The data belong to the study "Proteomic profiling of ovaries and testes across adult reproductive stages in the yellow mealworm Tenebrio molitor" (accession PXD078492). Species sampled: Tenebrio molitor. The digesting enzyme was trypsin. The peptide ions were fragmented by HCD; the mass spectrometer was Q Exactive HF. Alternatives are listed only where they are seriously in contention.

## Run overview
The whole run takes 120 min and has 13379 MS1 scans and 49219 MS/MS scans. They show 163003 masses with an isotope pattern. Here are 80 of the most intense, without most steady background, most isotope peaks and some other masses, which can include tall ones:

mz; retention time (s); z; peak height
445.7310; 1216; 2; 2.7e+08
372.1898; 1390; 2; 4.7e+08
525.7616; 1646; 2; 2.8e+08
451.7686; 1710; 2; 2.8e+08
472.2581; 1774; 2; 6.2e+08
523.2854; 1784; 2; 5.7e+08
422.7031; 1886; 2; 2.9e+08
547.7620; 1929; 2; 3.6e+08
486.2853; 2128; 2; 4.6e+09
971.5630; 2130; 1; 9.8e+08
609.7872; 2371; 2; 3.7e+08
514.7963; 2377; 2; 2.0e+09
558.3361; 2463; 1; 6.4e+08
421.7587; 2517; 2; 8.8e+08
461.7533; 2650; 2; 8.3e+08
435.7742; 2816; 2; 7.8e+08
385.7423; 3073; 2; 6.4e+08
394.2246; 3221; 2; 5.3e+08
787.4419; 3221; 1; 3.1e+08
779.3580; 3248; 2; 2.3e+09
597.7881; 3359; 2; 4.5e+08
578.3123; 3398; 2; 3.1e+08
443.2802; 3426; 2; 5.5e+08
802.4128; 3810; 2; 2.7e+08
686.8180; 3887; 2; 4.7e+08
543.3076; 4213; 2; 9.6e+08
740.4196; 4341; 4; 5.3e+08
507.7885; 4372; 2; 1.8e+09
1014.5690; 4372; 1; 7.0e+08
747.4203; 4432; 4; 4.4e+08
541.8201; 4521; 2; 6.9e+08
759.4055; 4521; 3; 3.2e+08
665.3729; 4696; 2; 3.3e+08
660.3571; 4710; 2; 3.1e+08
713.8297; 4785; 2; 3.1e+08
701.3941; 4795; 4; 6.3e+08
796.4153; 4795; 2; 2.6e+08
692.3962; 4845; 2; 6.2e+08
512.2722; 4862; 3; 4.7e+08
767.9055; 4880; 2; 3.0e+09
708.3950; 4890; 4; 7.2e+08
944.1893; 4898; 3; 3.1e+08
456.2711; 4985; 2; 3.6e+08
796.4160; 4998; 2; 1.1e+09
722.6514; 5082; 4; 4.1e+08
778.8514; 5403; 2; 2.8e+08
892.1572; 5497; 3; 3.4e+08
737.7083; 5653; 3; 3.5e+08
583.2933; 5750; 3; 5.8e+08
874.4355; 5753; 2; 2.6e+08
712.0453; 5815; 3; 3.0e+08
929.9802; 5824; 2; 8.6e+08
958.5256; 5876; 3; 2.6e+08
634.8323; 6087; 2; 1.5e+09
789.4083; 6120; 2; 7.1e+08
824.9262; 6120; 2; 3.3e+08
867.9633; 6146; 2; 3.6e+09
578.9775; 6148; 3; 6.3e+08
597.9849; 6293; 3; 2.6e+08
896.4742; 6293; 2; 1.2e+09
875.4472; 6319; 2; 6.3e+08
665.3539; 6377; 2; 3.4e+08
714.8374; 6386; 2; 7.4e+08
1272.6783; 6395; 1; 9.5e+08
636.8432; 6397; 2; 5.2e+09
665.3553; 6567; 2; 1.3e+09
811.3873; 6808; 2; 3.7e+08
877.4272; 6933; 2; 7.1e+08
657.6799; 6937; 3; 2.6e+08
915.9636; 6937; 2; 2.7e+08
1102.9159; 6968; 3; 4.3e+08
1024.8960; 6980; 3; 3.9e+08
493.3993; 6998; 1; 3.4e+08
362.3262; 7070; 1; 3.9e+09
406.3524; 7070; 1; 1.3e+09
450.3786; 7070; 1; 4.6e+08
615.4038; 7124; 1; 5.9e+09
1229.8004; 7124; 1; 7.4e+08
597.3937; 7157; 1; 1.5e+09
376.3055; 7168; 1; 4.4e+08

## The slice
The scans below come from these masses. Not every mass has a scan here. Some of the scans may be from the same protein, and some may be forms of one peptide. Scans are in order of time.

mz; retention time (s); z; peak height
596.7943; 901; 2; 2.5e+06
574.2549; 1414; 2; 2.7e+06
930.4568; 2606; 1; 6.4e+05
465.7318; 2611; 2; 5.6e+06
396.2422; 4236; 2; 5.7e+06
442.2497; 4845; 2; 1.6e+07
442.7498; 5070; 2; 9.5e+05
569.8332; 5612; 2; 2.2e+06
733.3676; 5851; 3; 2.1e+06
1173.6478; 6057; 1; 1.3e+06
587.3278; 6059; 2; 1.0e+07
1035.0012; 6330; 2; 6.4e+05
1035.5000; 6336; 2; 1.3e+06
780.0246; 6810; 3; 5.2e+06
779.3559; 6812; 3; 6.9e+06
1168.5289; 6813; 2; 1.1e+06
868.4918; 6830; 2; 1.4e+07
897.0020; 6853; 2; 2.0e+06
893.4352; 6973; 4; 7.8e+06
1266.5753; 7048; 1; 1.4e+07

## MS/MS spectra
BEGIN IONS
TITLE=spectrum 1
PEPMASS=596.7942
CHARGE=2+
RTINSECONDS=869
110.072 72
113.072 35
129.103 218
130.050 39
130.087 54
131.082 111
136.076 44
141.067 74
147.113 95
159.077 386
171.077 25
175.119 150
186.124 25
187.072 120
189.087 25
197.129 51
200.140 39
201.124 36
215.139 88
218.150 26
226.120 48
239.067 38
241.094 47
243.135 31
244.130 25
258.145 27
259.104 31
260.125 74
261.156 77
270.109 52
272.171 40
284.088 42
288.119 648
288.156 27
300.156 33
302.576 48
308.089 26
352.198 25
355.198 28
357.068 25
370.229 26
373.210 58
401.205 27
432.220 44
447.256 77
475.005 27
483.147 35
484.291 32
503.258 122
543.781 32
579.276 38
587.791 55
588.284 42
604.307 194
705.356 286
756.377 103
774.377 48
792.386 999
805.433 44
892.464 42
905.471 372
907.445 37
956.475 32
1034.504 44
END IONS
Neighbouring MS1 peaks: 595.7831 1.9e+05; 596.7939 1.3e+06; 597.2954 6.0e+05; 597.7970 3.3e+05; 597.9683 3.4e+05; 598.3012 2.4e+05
Identified fragments: y1 +R 175.119; y3 +QE 432.220; y4 +A 503.258; y5 +T 604.307; y6 +T 705.356; y7 +S 792.386; y8 +I 905.471; b2 +TG 159.077; b3 +E 288.119; b4 +I 401.205; y7-H2O 774.377; b2-H2O 141.067; b3-H2O 270.109; a2 131.082; a3 260.125; a4 373.210; prec-H2O^2+ 587.791; prec-NH3^2+ 588.284; internal ST-H2O 171.077; internal GE 187.072; internal ST 189.087; internal IS 201.124; internal EI-CO 215.139; internal EI 243.135; internal GEI 300.156
Candidates, best first:
1. TGEISTTAQER, almost certain
Source protein: Alpha-mannosidase (GEV33_008853, A0A8J6L9T2)

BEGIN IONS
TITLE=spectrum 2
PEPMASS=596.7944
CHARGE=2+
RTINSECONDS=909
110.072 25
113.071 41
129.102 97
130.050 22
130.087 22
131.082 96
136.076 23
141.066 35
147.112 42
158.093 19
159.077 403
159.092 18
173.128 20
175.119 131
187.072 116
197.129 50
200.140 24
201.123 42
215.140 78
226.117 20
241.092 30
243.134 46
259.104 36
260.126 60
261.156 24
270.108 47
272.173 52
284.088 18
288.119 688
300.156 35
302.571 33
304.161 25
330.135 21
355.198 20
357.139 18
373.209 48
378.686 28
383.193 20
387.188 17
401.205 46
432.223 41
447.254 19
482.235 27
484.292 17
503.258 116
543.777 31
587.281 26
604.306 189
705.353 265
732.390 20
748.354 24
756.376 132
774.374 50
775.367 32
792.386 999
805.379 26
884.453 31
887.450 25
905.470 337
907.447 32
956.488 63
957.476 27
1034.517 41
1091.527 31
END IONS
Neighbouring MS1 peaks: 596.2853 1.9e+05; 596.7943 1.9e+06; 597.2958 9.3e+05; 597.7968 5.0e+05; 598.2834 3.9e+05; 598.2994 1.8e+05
Same precursor as scan 1. The peaks in common include that scan's b4, y1, y3, y4, y5, y6, y7 and y8.
Identified fragments: y1 +R 175.119; y2 +E 304.161; y3 +Q 432.223; y4 +A 503.258; y5 +T 604.306; y6 +T 705.353; y7 +S 792.386; y8 +I 905.470; y9 +E 1034.517; y10 +G 1091.527; b2 +TG 159.077; b3 +E 288.119; b4 +I 401.205; y1-NH3 158.093; y5-NH3 587.281; y7-H2O 774.374; y7-NH3 775.367; b2-H2O 141.066; b3-H2O 270.108; b4-H2O 383.193; a2 131.082; a3 260.126; a4 373.209; internal IS-CO 173.128; internal GE 187.072; internal IS 201.123; internal EI-CO 215.140; internal EI 243.134; internal GEI 300.156; internal GEIS 387.188
Candidates, best first:
1. TGEISTTAQER, almost certain
Source protein: Alpha-mannosidase (GEV33_008853, A0A8J6L9T2)

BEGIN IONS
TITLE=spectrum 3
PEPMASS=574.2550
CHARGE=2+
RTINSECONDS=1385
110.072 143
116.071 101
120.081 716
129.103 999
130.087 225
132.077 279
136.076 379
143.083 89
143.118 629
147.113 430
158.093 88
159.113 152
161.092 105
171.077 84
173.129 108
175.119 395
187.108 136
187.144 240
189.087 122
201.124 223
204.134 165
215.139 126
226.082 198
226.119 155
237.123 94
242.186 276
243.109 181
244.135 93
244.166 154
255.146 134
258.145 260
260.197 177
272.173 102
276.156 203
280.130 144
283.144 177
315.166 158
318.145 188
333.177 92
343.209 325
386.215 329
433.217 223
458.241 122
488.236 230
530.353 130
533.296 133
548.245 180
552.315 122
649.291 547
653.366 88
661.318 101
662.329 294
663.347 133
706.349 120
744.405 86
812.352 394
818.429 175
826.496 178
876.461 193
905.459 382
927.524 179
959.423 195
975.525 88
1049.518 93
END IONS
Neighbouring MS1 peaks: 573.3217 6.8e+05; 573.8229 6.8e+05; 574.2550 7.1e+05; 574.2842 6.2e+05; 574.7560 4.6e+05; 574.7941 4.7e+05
Identified fragments: y1 +R 175.119; y4 +SNG 433.217; y5 +D 548.245; y6 +T 649.291; y7 +Y 812.352; y8 +F 959.423; b2 +ST 189.087; y1-NH3 158.093; b2-H2O 171.077; b3-H2O 318.145; a2 161.092; imm F 120.081; imm Y 136.076
Candidates, best first:
1. STFYTDSNGR, almost certain
Source protein: Alpha-mannosidase (GEV33_008853, A0A8J6L9T2)

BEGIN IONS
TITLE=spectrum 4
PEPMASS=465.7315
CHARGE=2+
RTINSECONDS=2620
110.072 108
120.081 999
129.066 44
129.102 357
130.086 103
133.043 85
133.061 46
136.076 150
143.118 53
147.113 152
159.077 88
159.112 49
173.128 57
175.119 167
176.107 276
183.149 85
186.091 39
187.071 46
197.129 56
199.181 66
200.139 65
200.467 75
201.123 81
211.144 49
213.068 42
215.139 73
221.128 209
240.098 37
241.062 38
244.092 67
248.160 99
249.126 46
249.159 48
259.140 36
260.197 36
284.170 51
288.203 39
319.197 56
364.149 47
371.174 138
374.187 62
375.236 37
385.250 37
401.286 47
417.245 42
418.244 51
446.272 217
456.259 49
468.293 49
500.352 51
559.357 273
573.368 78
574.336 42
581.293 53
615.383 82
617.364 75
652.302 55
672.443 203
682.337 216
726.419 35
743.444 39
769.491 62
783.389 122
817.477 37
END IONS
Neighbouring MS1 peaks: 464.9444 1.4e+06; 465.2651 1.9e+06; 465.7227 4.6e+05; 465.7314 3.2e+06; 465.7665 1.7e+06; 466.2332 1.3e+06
Identified fragments: y1 +K 147.113; y2 +T 248.160; y3 +A 319.197; y5 +DF 581.293; y6 +T 682.337; y7 +T 783.389; b2 +FT 249.126; y1-H2O 129.102; y1-NH3 130.086; a2 221.128; internal TDF 364.149; imm F 120.081
Candidates, best first:
1. FTTDFATK, almost certain
Source protein: Alpha-mannosidase (GEV33_008853, A0A8J6L9T2)
Probable co-eluting peptide: C(cam)PIIAVTR, charge 2, m/z 465.27; its peaks: y1 175.119; b3 371.174; y3 375.236; y4 446.272; y5 559.357; y6 672.443; y7 769.491

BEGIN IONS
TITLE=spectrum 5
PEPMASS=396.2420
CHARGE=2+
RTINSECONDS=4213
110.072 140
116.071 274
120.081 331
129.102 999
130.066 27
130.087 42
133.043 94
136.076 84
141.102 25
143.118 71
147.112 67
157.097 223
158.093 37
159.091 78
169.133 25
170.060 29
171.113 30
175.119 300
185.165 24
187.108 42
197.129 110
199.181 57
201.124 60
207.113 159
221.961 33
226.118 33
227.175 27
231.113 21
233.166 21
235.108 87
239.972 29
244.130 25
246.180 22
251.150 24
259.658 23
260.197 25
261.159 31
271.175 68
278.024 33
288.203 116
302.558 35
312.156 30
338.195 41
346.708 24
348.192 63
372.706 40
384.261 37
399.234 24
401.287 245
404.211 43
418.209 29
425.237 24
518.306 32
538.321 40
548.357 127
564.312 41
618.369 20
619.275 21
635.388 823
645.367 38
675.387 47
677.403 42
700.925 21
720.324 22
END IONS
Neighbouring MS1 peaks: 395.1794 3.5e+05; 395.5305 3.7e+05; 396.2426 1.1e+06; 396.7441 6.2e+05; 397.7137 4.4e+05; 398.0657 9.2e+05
Identified fragments: y1 +R 175.119; y2 +L 288.203; y3 +L 401.287; y4 +F 548.357; y5 +S 635.388; b2 +GV 157.097; b3 +S 244.130; y1-NH3 158.093; y2-NH3 271.175; y3-NH3 384.261; b3-H2O 226.118; a2 129.102; internal VS 187.108; internal LL-CO 199.181; internal SF-CO 207.113; internal LL 227.175; internal FL-CO 233.166; internal SF 235.108; internal FL 261.159; internal SFL 348.192; imm F 120.081
Candidates, best first:
1. GVSFLLR, almost certain
Source protein: Alpha-mannosidase (GEV33_008853, A0A8J6L9T2)

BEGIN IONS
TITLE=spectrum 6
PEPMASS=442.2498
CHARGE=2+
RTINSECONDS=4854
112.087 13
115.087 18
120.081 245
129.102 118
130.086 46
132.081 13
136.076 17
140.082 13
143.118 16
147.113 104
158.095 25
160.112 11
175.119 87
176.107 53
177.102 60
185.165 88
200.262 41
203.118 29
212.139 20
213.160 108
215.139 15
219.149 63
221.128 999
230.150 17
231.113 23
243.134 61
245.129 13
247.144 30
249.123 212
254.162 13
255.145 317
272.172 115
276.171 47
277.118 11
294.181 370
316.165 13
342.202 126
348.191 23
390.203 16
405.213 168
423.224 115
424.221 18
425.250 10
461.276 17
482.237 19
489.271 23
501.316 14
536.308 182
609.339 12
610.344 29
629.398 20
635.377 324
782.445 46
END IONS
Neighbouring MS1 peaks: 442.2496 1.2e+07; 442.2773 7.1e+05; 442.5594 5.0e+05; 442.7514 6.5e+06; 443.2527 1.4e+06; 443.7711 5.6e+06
Identified fragments: y1 +K 147.113; y2 +F 294.181; y3 +E 423.224; y4 +I 536.308; y5 +V 635.377; y6 +F 782.445; b2 +TF 249.123; b3 +V 348.191; b4 +I 461.276; y1-H2O 129.102; y1-NH3 130.086; y2-H2O 276.171; y3-H2O 405.213; b2-H2O 231.113; a2 221.128; internal VI-CO 185.165; internal VI 213.160; internal IE-CO 215.139; internal FV-CO 219.149; internal IE 243.134; internal FV 247.144; internal EF 277.118; internal VIE 342.202; internal IEF 390.203; internal FVIE 489.271; imm F 120.081
Candidates, best first:
1. TFVIEFK, almost certain
Source protein: Alpha-mannosidase (GEV33_008853, A0A8J6L9T2)

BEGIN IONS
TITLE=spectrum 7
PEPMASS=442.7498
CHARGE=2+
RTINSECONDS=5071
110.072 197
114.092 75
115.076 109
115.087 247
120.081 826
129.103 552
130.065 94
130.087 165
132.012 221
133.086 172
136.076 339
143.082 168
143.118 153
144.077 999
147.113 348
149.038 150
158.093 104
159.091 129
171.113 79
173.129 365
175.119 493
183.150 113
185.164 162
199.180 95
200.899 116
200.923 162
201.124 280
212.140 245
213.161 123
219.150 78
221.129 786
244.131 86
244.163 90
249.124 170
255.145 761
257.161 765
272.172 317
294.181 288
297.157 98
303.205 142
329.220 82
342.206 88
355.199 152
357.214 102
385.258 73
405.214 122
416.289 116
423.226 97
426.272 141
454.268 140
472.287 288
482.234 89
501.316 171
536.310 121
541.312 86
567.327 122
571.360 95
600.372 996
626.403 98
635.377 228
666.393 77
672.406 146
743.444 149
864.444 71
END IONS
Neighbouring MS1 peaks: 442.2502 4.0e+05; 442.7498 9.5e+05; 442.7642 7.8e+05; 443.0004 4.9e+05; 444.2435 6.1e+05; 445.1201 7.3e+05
Identified fragments: y1 +K 147.113; y2 +F 294.181; y3 +E 423.226; y4 +I 536.310; y5 +V 635.377; b2 +TF 249.124; y1-H2O 129.103; y1-NH3 130.087; y3-H2O 405.214; a2 221.129; internal VIE 342.206; imm F 120.081
Candidates, best first:
1. TFVIEFK with an M+1 precursor, highly likely
Source protein: Alpha-mannosidase (GEV33_008853, A0A8J6L9T2)

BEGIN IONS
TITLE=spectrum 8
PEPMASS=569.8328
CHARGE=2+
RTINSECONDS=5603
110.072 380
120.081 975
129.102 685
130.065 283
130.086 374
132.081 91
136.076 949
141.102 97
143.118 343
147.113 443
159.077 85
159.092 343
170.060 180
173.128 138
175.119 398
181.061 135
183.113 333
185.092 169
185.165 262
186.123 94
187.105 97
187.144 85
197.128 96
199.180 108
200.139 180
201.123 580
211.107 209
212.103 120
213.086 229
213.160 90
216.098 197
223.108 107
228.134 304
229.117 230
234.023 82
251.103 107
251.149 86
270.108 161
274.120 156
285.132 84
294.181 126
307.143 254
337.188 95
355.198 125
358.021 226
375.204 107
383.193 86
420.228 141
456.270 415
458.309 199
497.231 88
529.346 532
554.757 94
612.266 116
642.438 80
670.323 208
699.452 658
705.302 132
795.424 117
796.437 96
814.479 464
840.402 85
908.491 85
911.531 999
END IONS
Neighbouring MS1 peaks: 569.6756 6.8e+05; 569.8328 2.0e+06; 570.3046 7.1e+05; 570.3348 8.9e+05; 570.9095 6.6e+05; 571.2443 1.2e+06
Identified fragments: y1 +R 175.119; y4 +ALV 458.309; y5 +A 529.346; y7 +GL 699.452; y8 +D 814.479; y9 +P 911.531; y9^2+ 456.270; b2 +LN 228.134; b5 +PDG 497.231; b2-NH3 211.107; a2 200.139; internal PDG 270.108; internal PDGL 383.193
Candidates, best first:
1. LNPDGLAALVR, almost certain
Source protein: Uncharacterized protein (GEV33_009154, A0A8J6HFC4)

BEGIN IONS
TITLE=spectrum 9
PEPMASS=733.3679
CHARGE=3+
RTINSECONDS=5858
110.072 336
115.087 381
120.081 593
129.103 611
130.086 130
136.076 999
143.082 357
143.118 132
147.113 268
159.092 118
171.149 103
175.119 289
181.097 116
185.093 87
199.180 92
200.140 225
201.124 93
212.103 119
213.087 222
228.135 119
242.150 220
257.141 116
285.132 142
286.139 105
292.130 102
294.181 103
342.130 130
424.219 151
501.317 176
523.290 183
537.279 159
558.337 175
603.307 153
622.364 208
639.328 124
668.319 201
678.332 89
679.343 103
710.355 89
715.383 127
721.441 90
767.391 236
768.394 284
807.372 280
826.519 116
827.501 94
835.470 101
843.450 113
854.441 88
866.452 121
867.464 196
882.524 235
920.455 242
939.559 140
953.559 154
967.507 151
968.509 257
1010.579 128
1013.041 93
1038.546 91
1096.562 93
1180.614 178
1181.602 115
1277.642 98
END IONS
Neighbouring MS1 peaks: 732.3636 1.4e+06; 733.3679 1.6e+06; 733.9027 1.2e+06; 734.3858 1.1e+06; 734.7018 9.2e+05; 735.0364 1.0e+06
Identified fragments: y1 +K 147.113; y3 +NY 424.219; y4 +V 523.290; y5 +V 622.364; y7 +NV 835.470; y11 1277.642; y11^2+ 639.328; b5 678.332; b6 +E 807.372; b7 +I 920.455; y1-H2O 129.103; y1-NH3 130.086; internal PDE 342.130; imm F 120.081; imm Y 136.076
Candidates, best first:
1. KC(cam)FIEEIPDETNVVVNYK with an M+1 precursor, highly likely
Source protein: SET domain-containing protein (GEV33_010616, A0A8J6HCI9)

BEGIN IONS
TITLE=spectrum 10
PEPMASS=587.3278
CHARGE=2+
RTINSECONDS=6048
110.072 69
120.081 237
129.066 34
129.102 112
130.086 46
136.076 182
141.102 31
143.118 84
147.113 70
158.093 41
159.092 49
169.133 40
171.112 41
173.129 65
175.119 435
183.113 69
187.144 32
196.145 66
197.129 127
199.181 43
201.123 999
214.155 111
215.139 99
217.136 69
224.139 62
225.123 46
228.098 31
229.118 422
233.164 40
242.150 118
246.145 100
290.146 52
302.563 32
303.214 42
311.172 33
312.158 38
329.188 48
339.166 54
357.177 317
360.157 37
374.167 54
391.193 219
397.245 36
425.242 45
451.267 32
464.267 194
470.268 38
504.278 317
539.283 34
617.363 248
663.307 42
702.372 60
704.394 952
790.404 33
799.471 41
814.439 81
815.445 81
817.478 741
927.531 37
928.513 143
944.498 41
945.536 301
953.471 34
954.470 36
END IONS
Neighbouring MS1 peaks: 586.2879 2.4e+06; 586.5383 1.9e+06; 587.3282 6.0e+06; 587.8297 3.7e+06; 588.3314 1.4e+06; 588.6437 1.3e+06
Identified fragments: y1 +R 175.119; y2 +D 290.146; y3 +T 391.193; y4 +L 504.278; y5 +L 617.363; y6 +S 704.394; y7 +L 817.478; y8 +Q 945.536; b2 +DL 229.118; b3 +Q 357.177; y1-NH3 158.093; y3-NH3 374.167; y7-H2O 799.471; y8-H2O 927.531; y8-NH3 928.513; y8-H2O^2+ 464.267; b3-H2O 339.166; b5-H2O 539.283; a2 201.123; internal LT-CO 187.144; internal LT-H2O 197.129; internal LQ-CO 214.155; internal LT 215.139; internal LQ 242.150
Candidates, best first:
1. DLQLSLLTDR, almost certain
Source protein: Alpha-mannosidase (GEV33_008853, A0A8J6L9T2)

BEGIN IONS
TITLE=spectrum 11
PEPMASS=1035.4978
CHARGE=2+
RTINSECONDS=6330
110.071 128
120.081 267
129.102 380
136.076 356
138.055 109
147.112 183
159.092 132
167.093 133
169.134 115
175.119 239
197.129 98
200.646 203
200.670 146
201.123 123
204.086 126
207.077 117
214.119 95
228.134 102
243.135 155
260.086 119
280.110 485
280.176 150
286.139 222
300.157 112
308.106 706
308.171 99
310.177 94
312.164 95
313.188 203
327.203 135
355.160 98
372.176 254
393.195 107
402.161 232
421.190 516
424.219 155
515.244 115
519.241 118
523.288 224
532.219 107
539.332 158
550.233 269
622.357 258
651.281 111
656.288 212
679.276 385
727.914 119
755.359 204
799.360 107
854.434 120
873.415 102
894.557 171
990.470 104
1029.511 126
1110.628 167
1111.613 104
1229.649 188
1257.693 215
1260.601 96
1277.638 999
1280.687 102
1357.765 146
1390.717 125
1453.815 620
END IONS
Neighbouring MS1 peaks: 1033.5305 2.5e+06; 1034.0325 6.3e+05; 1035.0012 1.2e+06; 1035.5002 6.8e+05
Identified fragments: y1 +K 147.112; y2 +Y 310.177; y3 +N 424.219; y4 +V 523.288; y5 +V 622.357; y11 1277.638; y12 +I 1390.717; b2 +C(cam)F 308.106; b3 +I 421.190; b4 +E 550.233; b5 +E 679.276; y1-H2O 129.102; y11-NH3 1260.601; b4-H2O 532.219; a2 280.110; a3 393.195; a5 651.281; internal NV 214.119; internal IE 243.135; internal NVV 313.188; internal IEE 372.176; internal FIEE 519.241; internal PDETNV 656.288; imm F 120.081; imm Y 136.076
Candidates, best first:
1. C(cam)FIEEIPDETNVVVNYK with an M+1 precursor, almost certain
Source protein: SET domain-containing protein (GEV33_010616, A0A8J6HCI9)

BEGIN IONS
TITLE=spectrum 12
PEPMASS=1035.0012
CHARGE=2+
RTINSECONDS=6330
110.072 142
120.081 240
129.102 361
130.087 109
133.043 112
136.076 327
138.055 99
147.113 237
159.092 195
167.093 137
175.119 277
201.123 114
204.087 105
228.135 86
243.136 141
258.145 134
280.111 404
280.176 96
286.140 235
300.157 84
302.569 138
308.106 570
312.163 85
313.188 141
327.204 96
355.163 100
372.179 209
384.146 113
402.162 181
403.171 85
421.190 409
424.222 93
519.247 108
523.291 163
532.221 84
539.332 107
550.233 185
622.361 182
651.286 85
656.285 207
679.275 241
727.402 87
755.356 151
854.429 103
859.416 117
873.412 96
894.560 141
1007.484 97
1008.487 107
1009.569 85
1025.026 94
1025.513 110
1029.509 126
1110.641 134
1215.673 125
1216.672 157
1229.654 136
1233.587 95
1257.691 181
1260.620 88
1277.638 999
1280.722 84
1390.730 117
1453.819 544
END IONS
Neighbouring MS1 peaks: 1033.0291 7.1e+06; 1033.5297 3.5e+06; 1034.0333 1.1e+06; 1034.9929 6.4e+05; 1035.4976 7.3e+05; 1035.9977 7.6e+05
Identified fragments: y1 +K 147.113; y3 +NY 424.222; y4 +V 523.291; y5 +V 622.361; y11 1277.638; y12 +I 1390.730; b2 +C(cam)F 308.106; b3 +I 421.190; b4 +E 550.233; b5 +E 679.275; y1-H2O 129.102; y1-NH3 130.087; y11-NH3 1260.620; b4-H2O 532.221; a1 133.043; a2 280.111; a5 651.286; internal IE 243.136; internal NVV 313.188; internal IEE 372.179; internal FIEE 519.247; internal PDETNV 656.285; imm F 120.081; imm Y 136.076
Candidates, best first:
1. C(cam)FIEEIPDETNVVVNYK, almost certain
Source protein: SET domain-containing protein (GEV33_010616, A0A8J6HCI9)

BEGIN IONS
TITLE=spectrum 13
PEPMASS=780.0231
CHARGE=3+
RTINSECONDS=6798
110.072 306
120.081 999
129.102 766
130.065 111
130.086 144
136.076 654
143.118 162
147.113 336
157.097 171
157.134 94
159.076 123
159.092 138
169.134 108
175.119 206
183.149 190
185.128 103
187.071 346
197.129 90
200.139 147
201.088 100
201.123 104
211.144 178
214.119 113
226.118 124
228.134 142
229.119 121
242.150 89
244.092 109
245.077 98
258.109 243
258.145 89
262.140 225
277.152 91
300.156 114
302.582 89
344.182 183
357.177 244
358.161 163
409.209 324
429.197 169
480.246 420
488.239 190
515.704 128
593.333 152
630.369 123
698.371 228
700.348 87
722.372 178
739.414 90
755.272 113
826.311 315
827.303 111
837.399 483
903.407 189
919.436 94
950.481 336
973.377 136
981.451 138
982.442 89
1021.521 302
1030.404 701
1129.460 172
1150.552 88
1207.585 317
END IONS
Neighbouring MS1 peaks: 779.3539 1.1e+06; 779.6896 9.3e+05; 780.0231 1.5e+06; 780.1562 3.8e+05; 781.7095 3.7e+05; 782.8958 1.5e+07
Identified fragments: y1 +K 147.113; y2 +D 262.140; y3 +F 409.209; y4 +A 480.246; y5 +I 593.333; y6 +E 722.372; y7 +D 837.399; y8 +L 950.481; y9 +A 1021.521; y10 +E 1150.552; y11 +G 1207.585; b6 755.272; b7 +A 826.311; b8 +F 973.377; b9 +G 1030.404; b9^2+ 515.704; b10 +V 1129.460; y1-H2O 129.102; y1-NH3 130.086; internal GV 157.097; internal AL-CO 157.134; internal DA-CO 159.076; internal AL 185.128; internal DA 187.071; internal EA 201.088; internal LD-CO 201.123; internal GVG 214.119; internal LD 229.119; internal DE 245.077; internal GEA 258.109; internal ALD 300.156; internal VGEA 357.177; internal LDE 358.161; internal EALD 429.197; imm H 110.072; imm F 120.081
Candidates, best first:
1. NC(cam)LHDDAFGVGEALDEIAFDK with an M+2 precursor, almost certain
Source protein: Alpha-mannosidase (GEV33_008853, A0A8J6L9T2)

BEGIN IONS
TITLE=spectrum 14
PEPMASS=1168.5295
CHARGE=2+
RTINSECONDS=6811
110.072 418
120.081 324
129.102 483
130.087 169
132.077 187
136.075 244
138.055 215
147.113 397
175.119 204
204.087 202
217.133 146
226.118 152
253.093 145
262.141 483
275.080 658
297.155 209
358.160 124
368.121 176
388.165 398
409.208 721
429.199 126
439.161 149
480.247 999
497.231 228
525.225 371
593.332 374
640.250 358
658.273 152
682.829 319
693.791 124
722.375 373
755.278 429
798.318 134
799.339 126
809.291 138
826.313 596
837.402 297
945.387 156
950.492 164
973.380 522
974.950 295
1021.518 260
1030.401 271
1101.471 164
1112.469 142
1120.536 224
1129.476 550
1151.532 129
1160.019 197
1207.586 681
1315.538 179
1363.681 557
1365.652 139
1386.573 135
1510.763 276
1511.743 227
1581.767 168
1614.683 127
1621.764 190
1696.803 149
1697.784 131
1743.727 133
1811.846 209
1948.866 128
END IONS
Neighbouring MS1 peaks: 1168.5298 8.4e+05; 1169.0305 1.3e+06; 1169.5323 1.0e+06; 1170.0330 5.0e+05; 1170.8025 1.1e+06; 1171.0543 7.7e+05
Identified fragments: y1 +K 147.113; y2 +D 262.141; y3 +F 409.208; y4 +A 480.247; y5 +I 593.332; y6 +E 722.375; y7 +D 837.402; y8 +L 950.492; y9 +A 1021.518; y11 +GE 1207.586; y13 +GV 1363.681; y14 +F 1510.763; y15 +A 1581.767; y16 +D 1696.803; y17 +D 1811.846; y18^2+ +H 974.950; b2 +NC(cam) 275.080; b3 +L 388.165; b4 +H 525.225; b5 +D 640.250; b6 +D 755.278; b7 +A 826.313; b8 +F 973.380; b9 +G 1030.401; b10 +V 1129.476; b12 +GE 1315.538; b12^2+ 658.273; b13 +A 1386.573; b13^2+ 693.791; b15 +LD 1614.683; b16 +E 1743.727; y1-H2O 129.102; y1-NH3 130.087; b7-NH3 809.291; b15-NH3^2+ 799.339; a4 497.231; a7 798.318; a8 945.387; a10 1101.471; prec-NH3^2+ 1160.019; internal HD 253.093; internal LDE 358.160; internal HDD 368.121; internal EALD 429.199; internal HDDA 439.161; imm H 110.072; imm F 120.081
Candidates, best first:
1. NC(cam)LHDDAFGVGEALDEIAFDK, almost certain
Source protein: Alpha-mannosidase (GEV33_008853, A0A8J6L9T2)

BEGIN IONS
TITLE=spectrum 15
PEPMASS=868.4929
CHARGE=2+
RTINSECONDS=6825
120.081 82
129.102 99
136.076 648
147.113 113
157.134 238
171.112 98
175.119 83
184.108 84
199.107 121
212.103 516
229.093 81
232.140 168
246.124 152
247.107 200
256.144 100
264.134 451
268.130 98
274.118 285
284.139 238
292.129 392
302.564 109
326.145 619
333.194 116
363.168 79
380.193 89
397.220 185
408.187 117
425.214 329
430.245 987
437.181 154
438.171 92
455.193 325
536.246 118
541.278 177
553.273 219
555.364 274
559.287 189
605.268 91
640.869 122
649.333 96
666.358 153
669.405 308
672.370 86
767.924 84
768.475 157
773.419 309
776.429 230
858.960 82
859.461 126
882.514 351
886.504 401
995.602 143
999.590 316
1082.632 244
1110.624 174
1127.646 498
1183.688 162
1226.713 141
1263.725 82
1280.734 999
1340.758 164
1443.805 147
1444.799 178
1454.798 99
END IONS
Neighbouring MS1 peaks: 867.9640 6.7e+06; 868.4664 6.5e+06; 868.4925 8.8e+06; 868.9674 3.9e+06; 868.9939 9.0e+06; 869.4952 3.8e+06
Identified fragments: y1 +K 147.113; y2 +W 333.194; y3 +P 430.245; y4 +E 559.287; y5 +L 672.370; y6 +T 773.419; y7 +L 886.504; y8 +I 999.590; y9 +Q 1127.646; y10 +V 1226.713; y11 +N 1340.758; y12 +N 1454.798; y13^2+ +P 776.429; y1-H2O 129.102; y4-H2O 541.278; y9-NH3 1110.624; a2 157.134; internal PNN 326.145; internal PNNV 425.214; internal PNNVQ 553.273; internal PNNVQI 666.358
Candidates, best first:
1. ALPNNVQILTLEPWK, almost certain
Source protein: Alpha-mannosidase (GEV33_008853, A0A8J6L9T2)
Probable co-eluting peptide: QYYPTSLNVNPLLGR, charge 2, m/z 867.96; its peaks: y1 175.119; y2 232.140; b2 292.129; b3 455.193; y5 555.364; y6 669.405; y7 768.475; y8 882.514; y9 995.602; y10 1082.632; y12 1280.734; y13 1443.805

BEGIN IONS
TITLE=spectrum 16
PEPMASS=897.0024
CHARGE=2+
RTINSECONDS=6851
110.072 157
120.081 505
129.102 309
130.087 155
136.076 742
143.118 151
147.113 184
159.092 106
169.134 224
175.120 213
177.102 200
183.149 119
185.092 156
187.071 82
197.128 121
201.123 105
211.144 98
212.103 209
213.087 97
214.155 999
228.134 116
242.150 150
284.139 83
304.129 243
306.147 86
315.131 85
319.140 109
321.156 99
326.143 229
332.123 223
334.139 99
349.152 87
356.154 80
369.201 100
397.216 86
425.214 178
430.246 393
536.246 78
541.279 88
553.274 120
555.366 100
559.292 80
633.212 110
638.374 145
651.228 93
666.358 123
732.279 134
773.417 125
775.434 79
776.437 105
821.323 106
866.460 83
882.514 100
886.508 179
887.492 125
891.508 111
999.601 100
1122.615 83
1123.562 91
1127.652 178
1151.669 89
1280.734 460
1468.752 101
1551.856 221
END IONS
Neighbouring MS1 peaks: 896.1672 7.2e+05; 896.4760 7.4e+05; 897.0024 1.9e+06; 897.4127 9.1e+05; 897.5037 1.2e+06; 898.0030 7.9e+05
Relative to scan 15, the neutral mass is about 57.02 Da heavier. The peaks in common include scan 15's y1, y3, y4, y6, y7, y8, y9 and y13^2+.
Identified fragments: y1 +K 147.113; y3 +PW 430.246; y4 +E 559.292; y6 +TL 773.417; y7 +L 886.508; y8 +I 999.601; y9 +Q 1127.652; y13 1551.856; y13^2+ 776.437; b2 +(cam)-AL 242.150; b6 666.358; y1-H2O 129.102; y1-NH3 130.087; y4-H2O 541.279; a2 214.155; internal PNNV 425.214; internal PNNVQ 553.274; imm W 159.092
Candidates, best first:
1. (cam)-ALPNNVQILTLEPWK, more likely than not
Source protein: Alpha-mannosidase (GEV33_008853, A0A8J6L9T2), if the peptide is right

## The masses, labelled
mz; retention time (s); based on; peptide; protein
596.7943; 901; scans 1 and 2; TGEISTTAQER; Alpha-mannosidase (A0A8J6L9T2)
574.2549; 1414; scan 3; STFYTDSNGR; Alpha-mannosidase (A0A8J6L9T2)
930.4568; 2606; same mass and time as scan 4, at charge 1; FTTDFATK; Alpha-mannosidase (A0A8J6L9T2)
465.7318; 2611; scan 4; FTTDFATK; Alpha-mannosidase (A0A8J6L9T2)
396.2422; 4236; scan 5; GVSFLLR; Alpha-mannosidase (A0A8J6L9T2)
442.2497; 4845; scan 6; TFVIEFK; Alpha-mannosidase (A0A8J6L9T2)
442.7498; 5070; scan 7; TFVIEFK with an M+1 precursor; Alpha-mannosidase (A0A8J6L9T2)
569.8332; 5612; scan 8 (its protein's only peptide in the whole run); LNPDGLAALVR; Uncharacterized protein (A0A8J6HFC4) (rests on one peptide)
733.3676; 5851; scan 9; KC(cam)FIEEIPDETNVVVNYK with an M+1 precursor; SET domain-containing protein (A0A8J6HCI9)
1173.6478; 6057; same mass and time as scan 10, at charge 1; DLQLSLLTDR; Alpha-mannosidase (A0A8J6L9T2)
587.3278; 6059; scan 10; DLQLSLLTDR; Alpha-mannosidase (A0A8J6L9T2)
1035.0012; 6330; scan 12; C(cam)FIEEIPDETNVVVNYK; SET domain-containing protein (A0A8J6HCI9)
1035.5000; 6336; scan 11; C(cam)FIEEIPDETNVVVNYK with an M+1 precursor; SET domain-containing protein (A0A8J6HCI9)
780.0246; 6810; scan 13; NC(cam)LHDDAFGVGEALDEIAFDK with an M+2 precursor; Alpha-mannosidase (A0A8J6L9T2)
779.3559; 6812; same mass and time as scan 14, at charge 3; NC(cam)LHDDAFGVGEALDEIAFDK; Alpha-mannosidase (A0A8J6L9T2)
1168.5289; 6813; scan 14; NC(cam)LHDDAFGVGEALDEIAFDK; Alpha-mannosidase (A0A8J6L9T2)
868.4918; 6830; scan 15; ALPNNVQILTLEPWK; Alpha-mannosidase (A0A8J6L9T2)
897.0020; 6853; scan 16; (cam)-ALPNNVQILTLEPWK (uncertain); Alpha-mannosidase (A0A8J6L9T2), if the peptide is right
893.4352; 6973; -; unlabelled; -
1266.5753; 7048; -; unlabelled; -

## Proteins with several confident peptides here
- Scans 1, 2, 3, 4, 5, 6, 7, 10, 13, 14 and 15: 8 peptides of Alpha-mannosidase (GEV33_008853, A0A8J6L9T2). These scans cover residues 711-728, 768-777, 796-816, 835-845, 979-1000 and 1081-1087 of its 1089 residues. Scan 16 may belong here too.
- Scans 9, 11 and 12: 2 peptides of SET domain-containing protein (GEV33_010616, A0A8J6HCI9). These scans cover residues 32-49 of its 538 residues.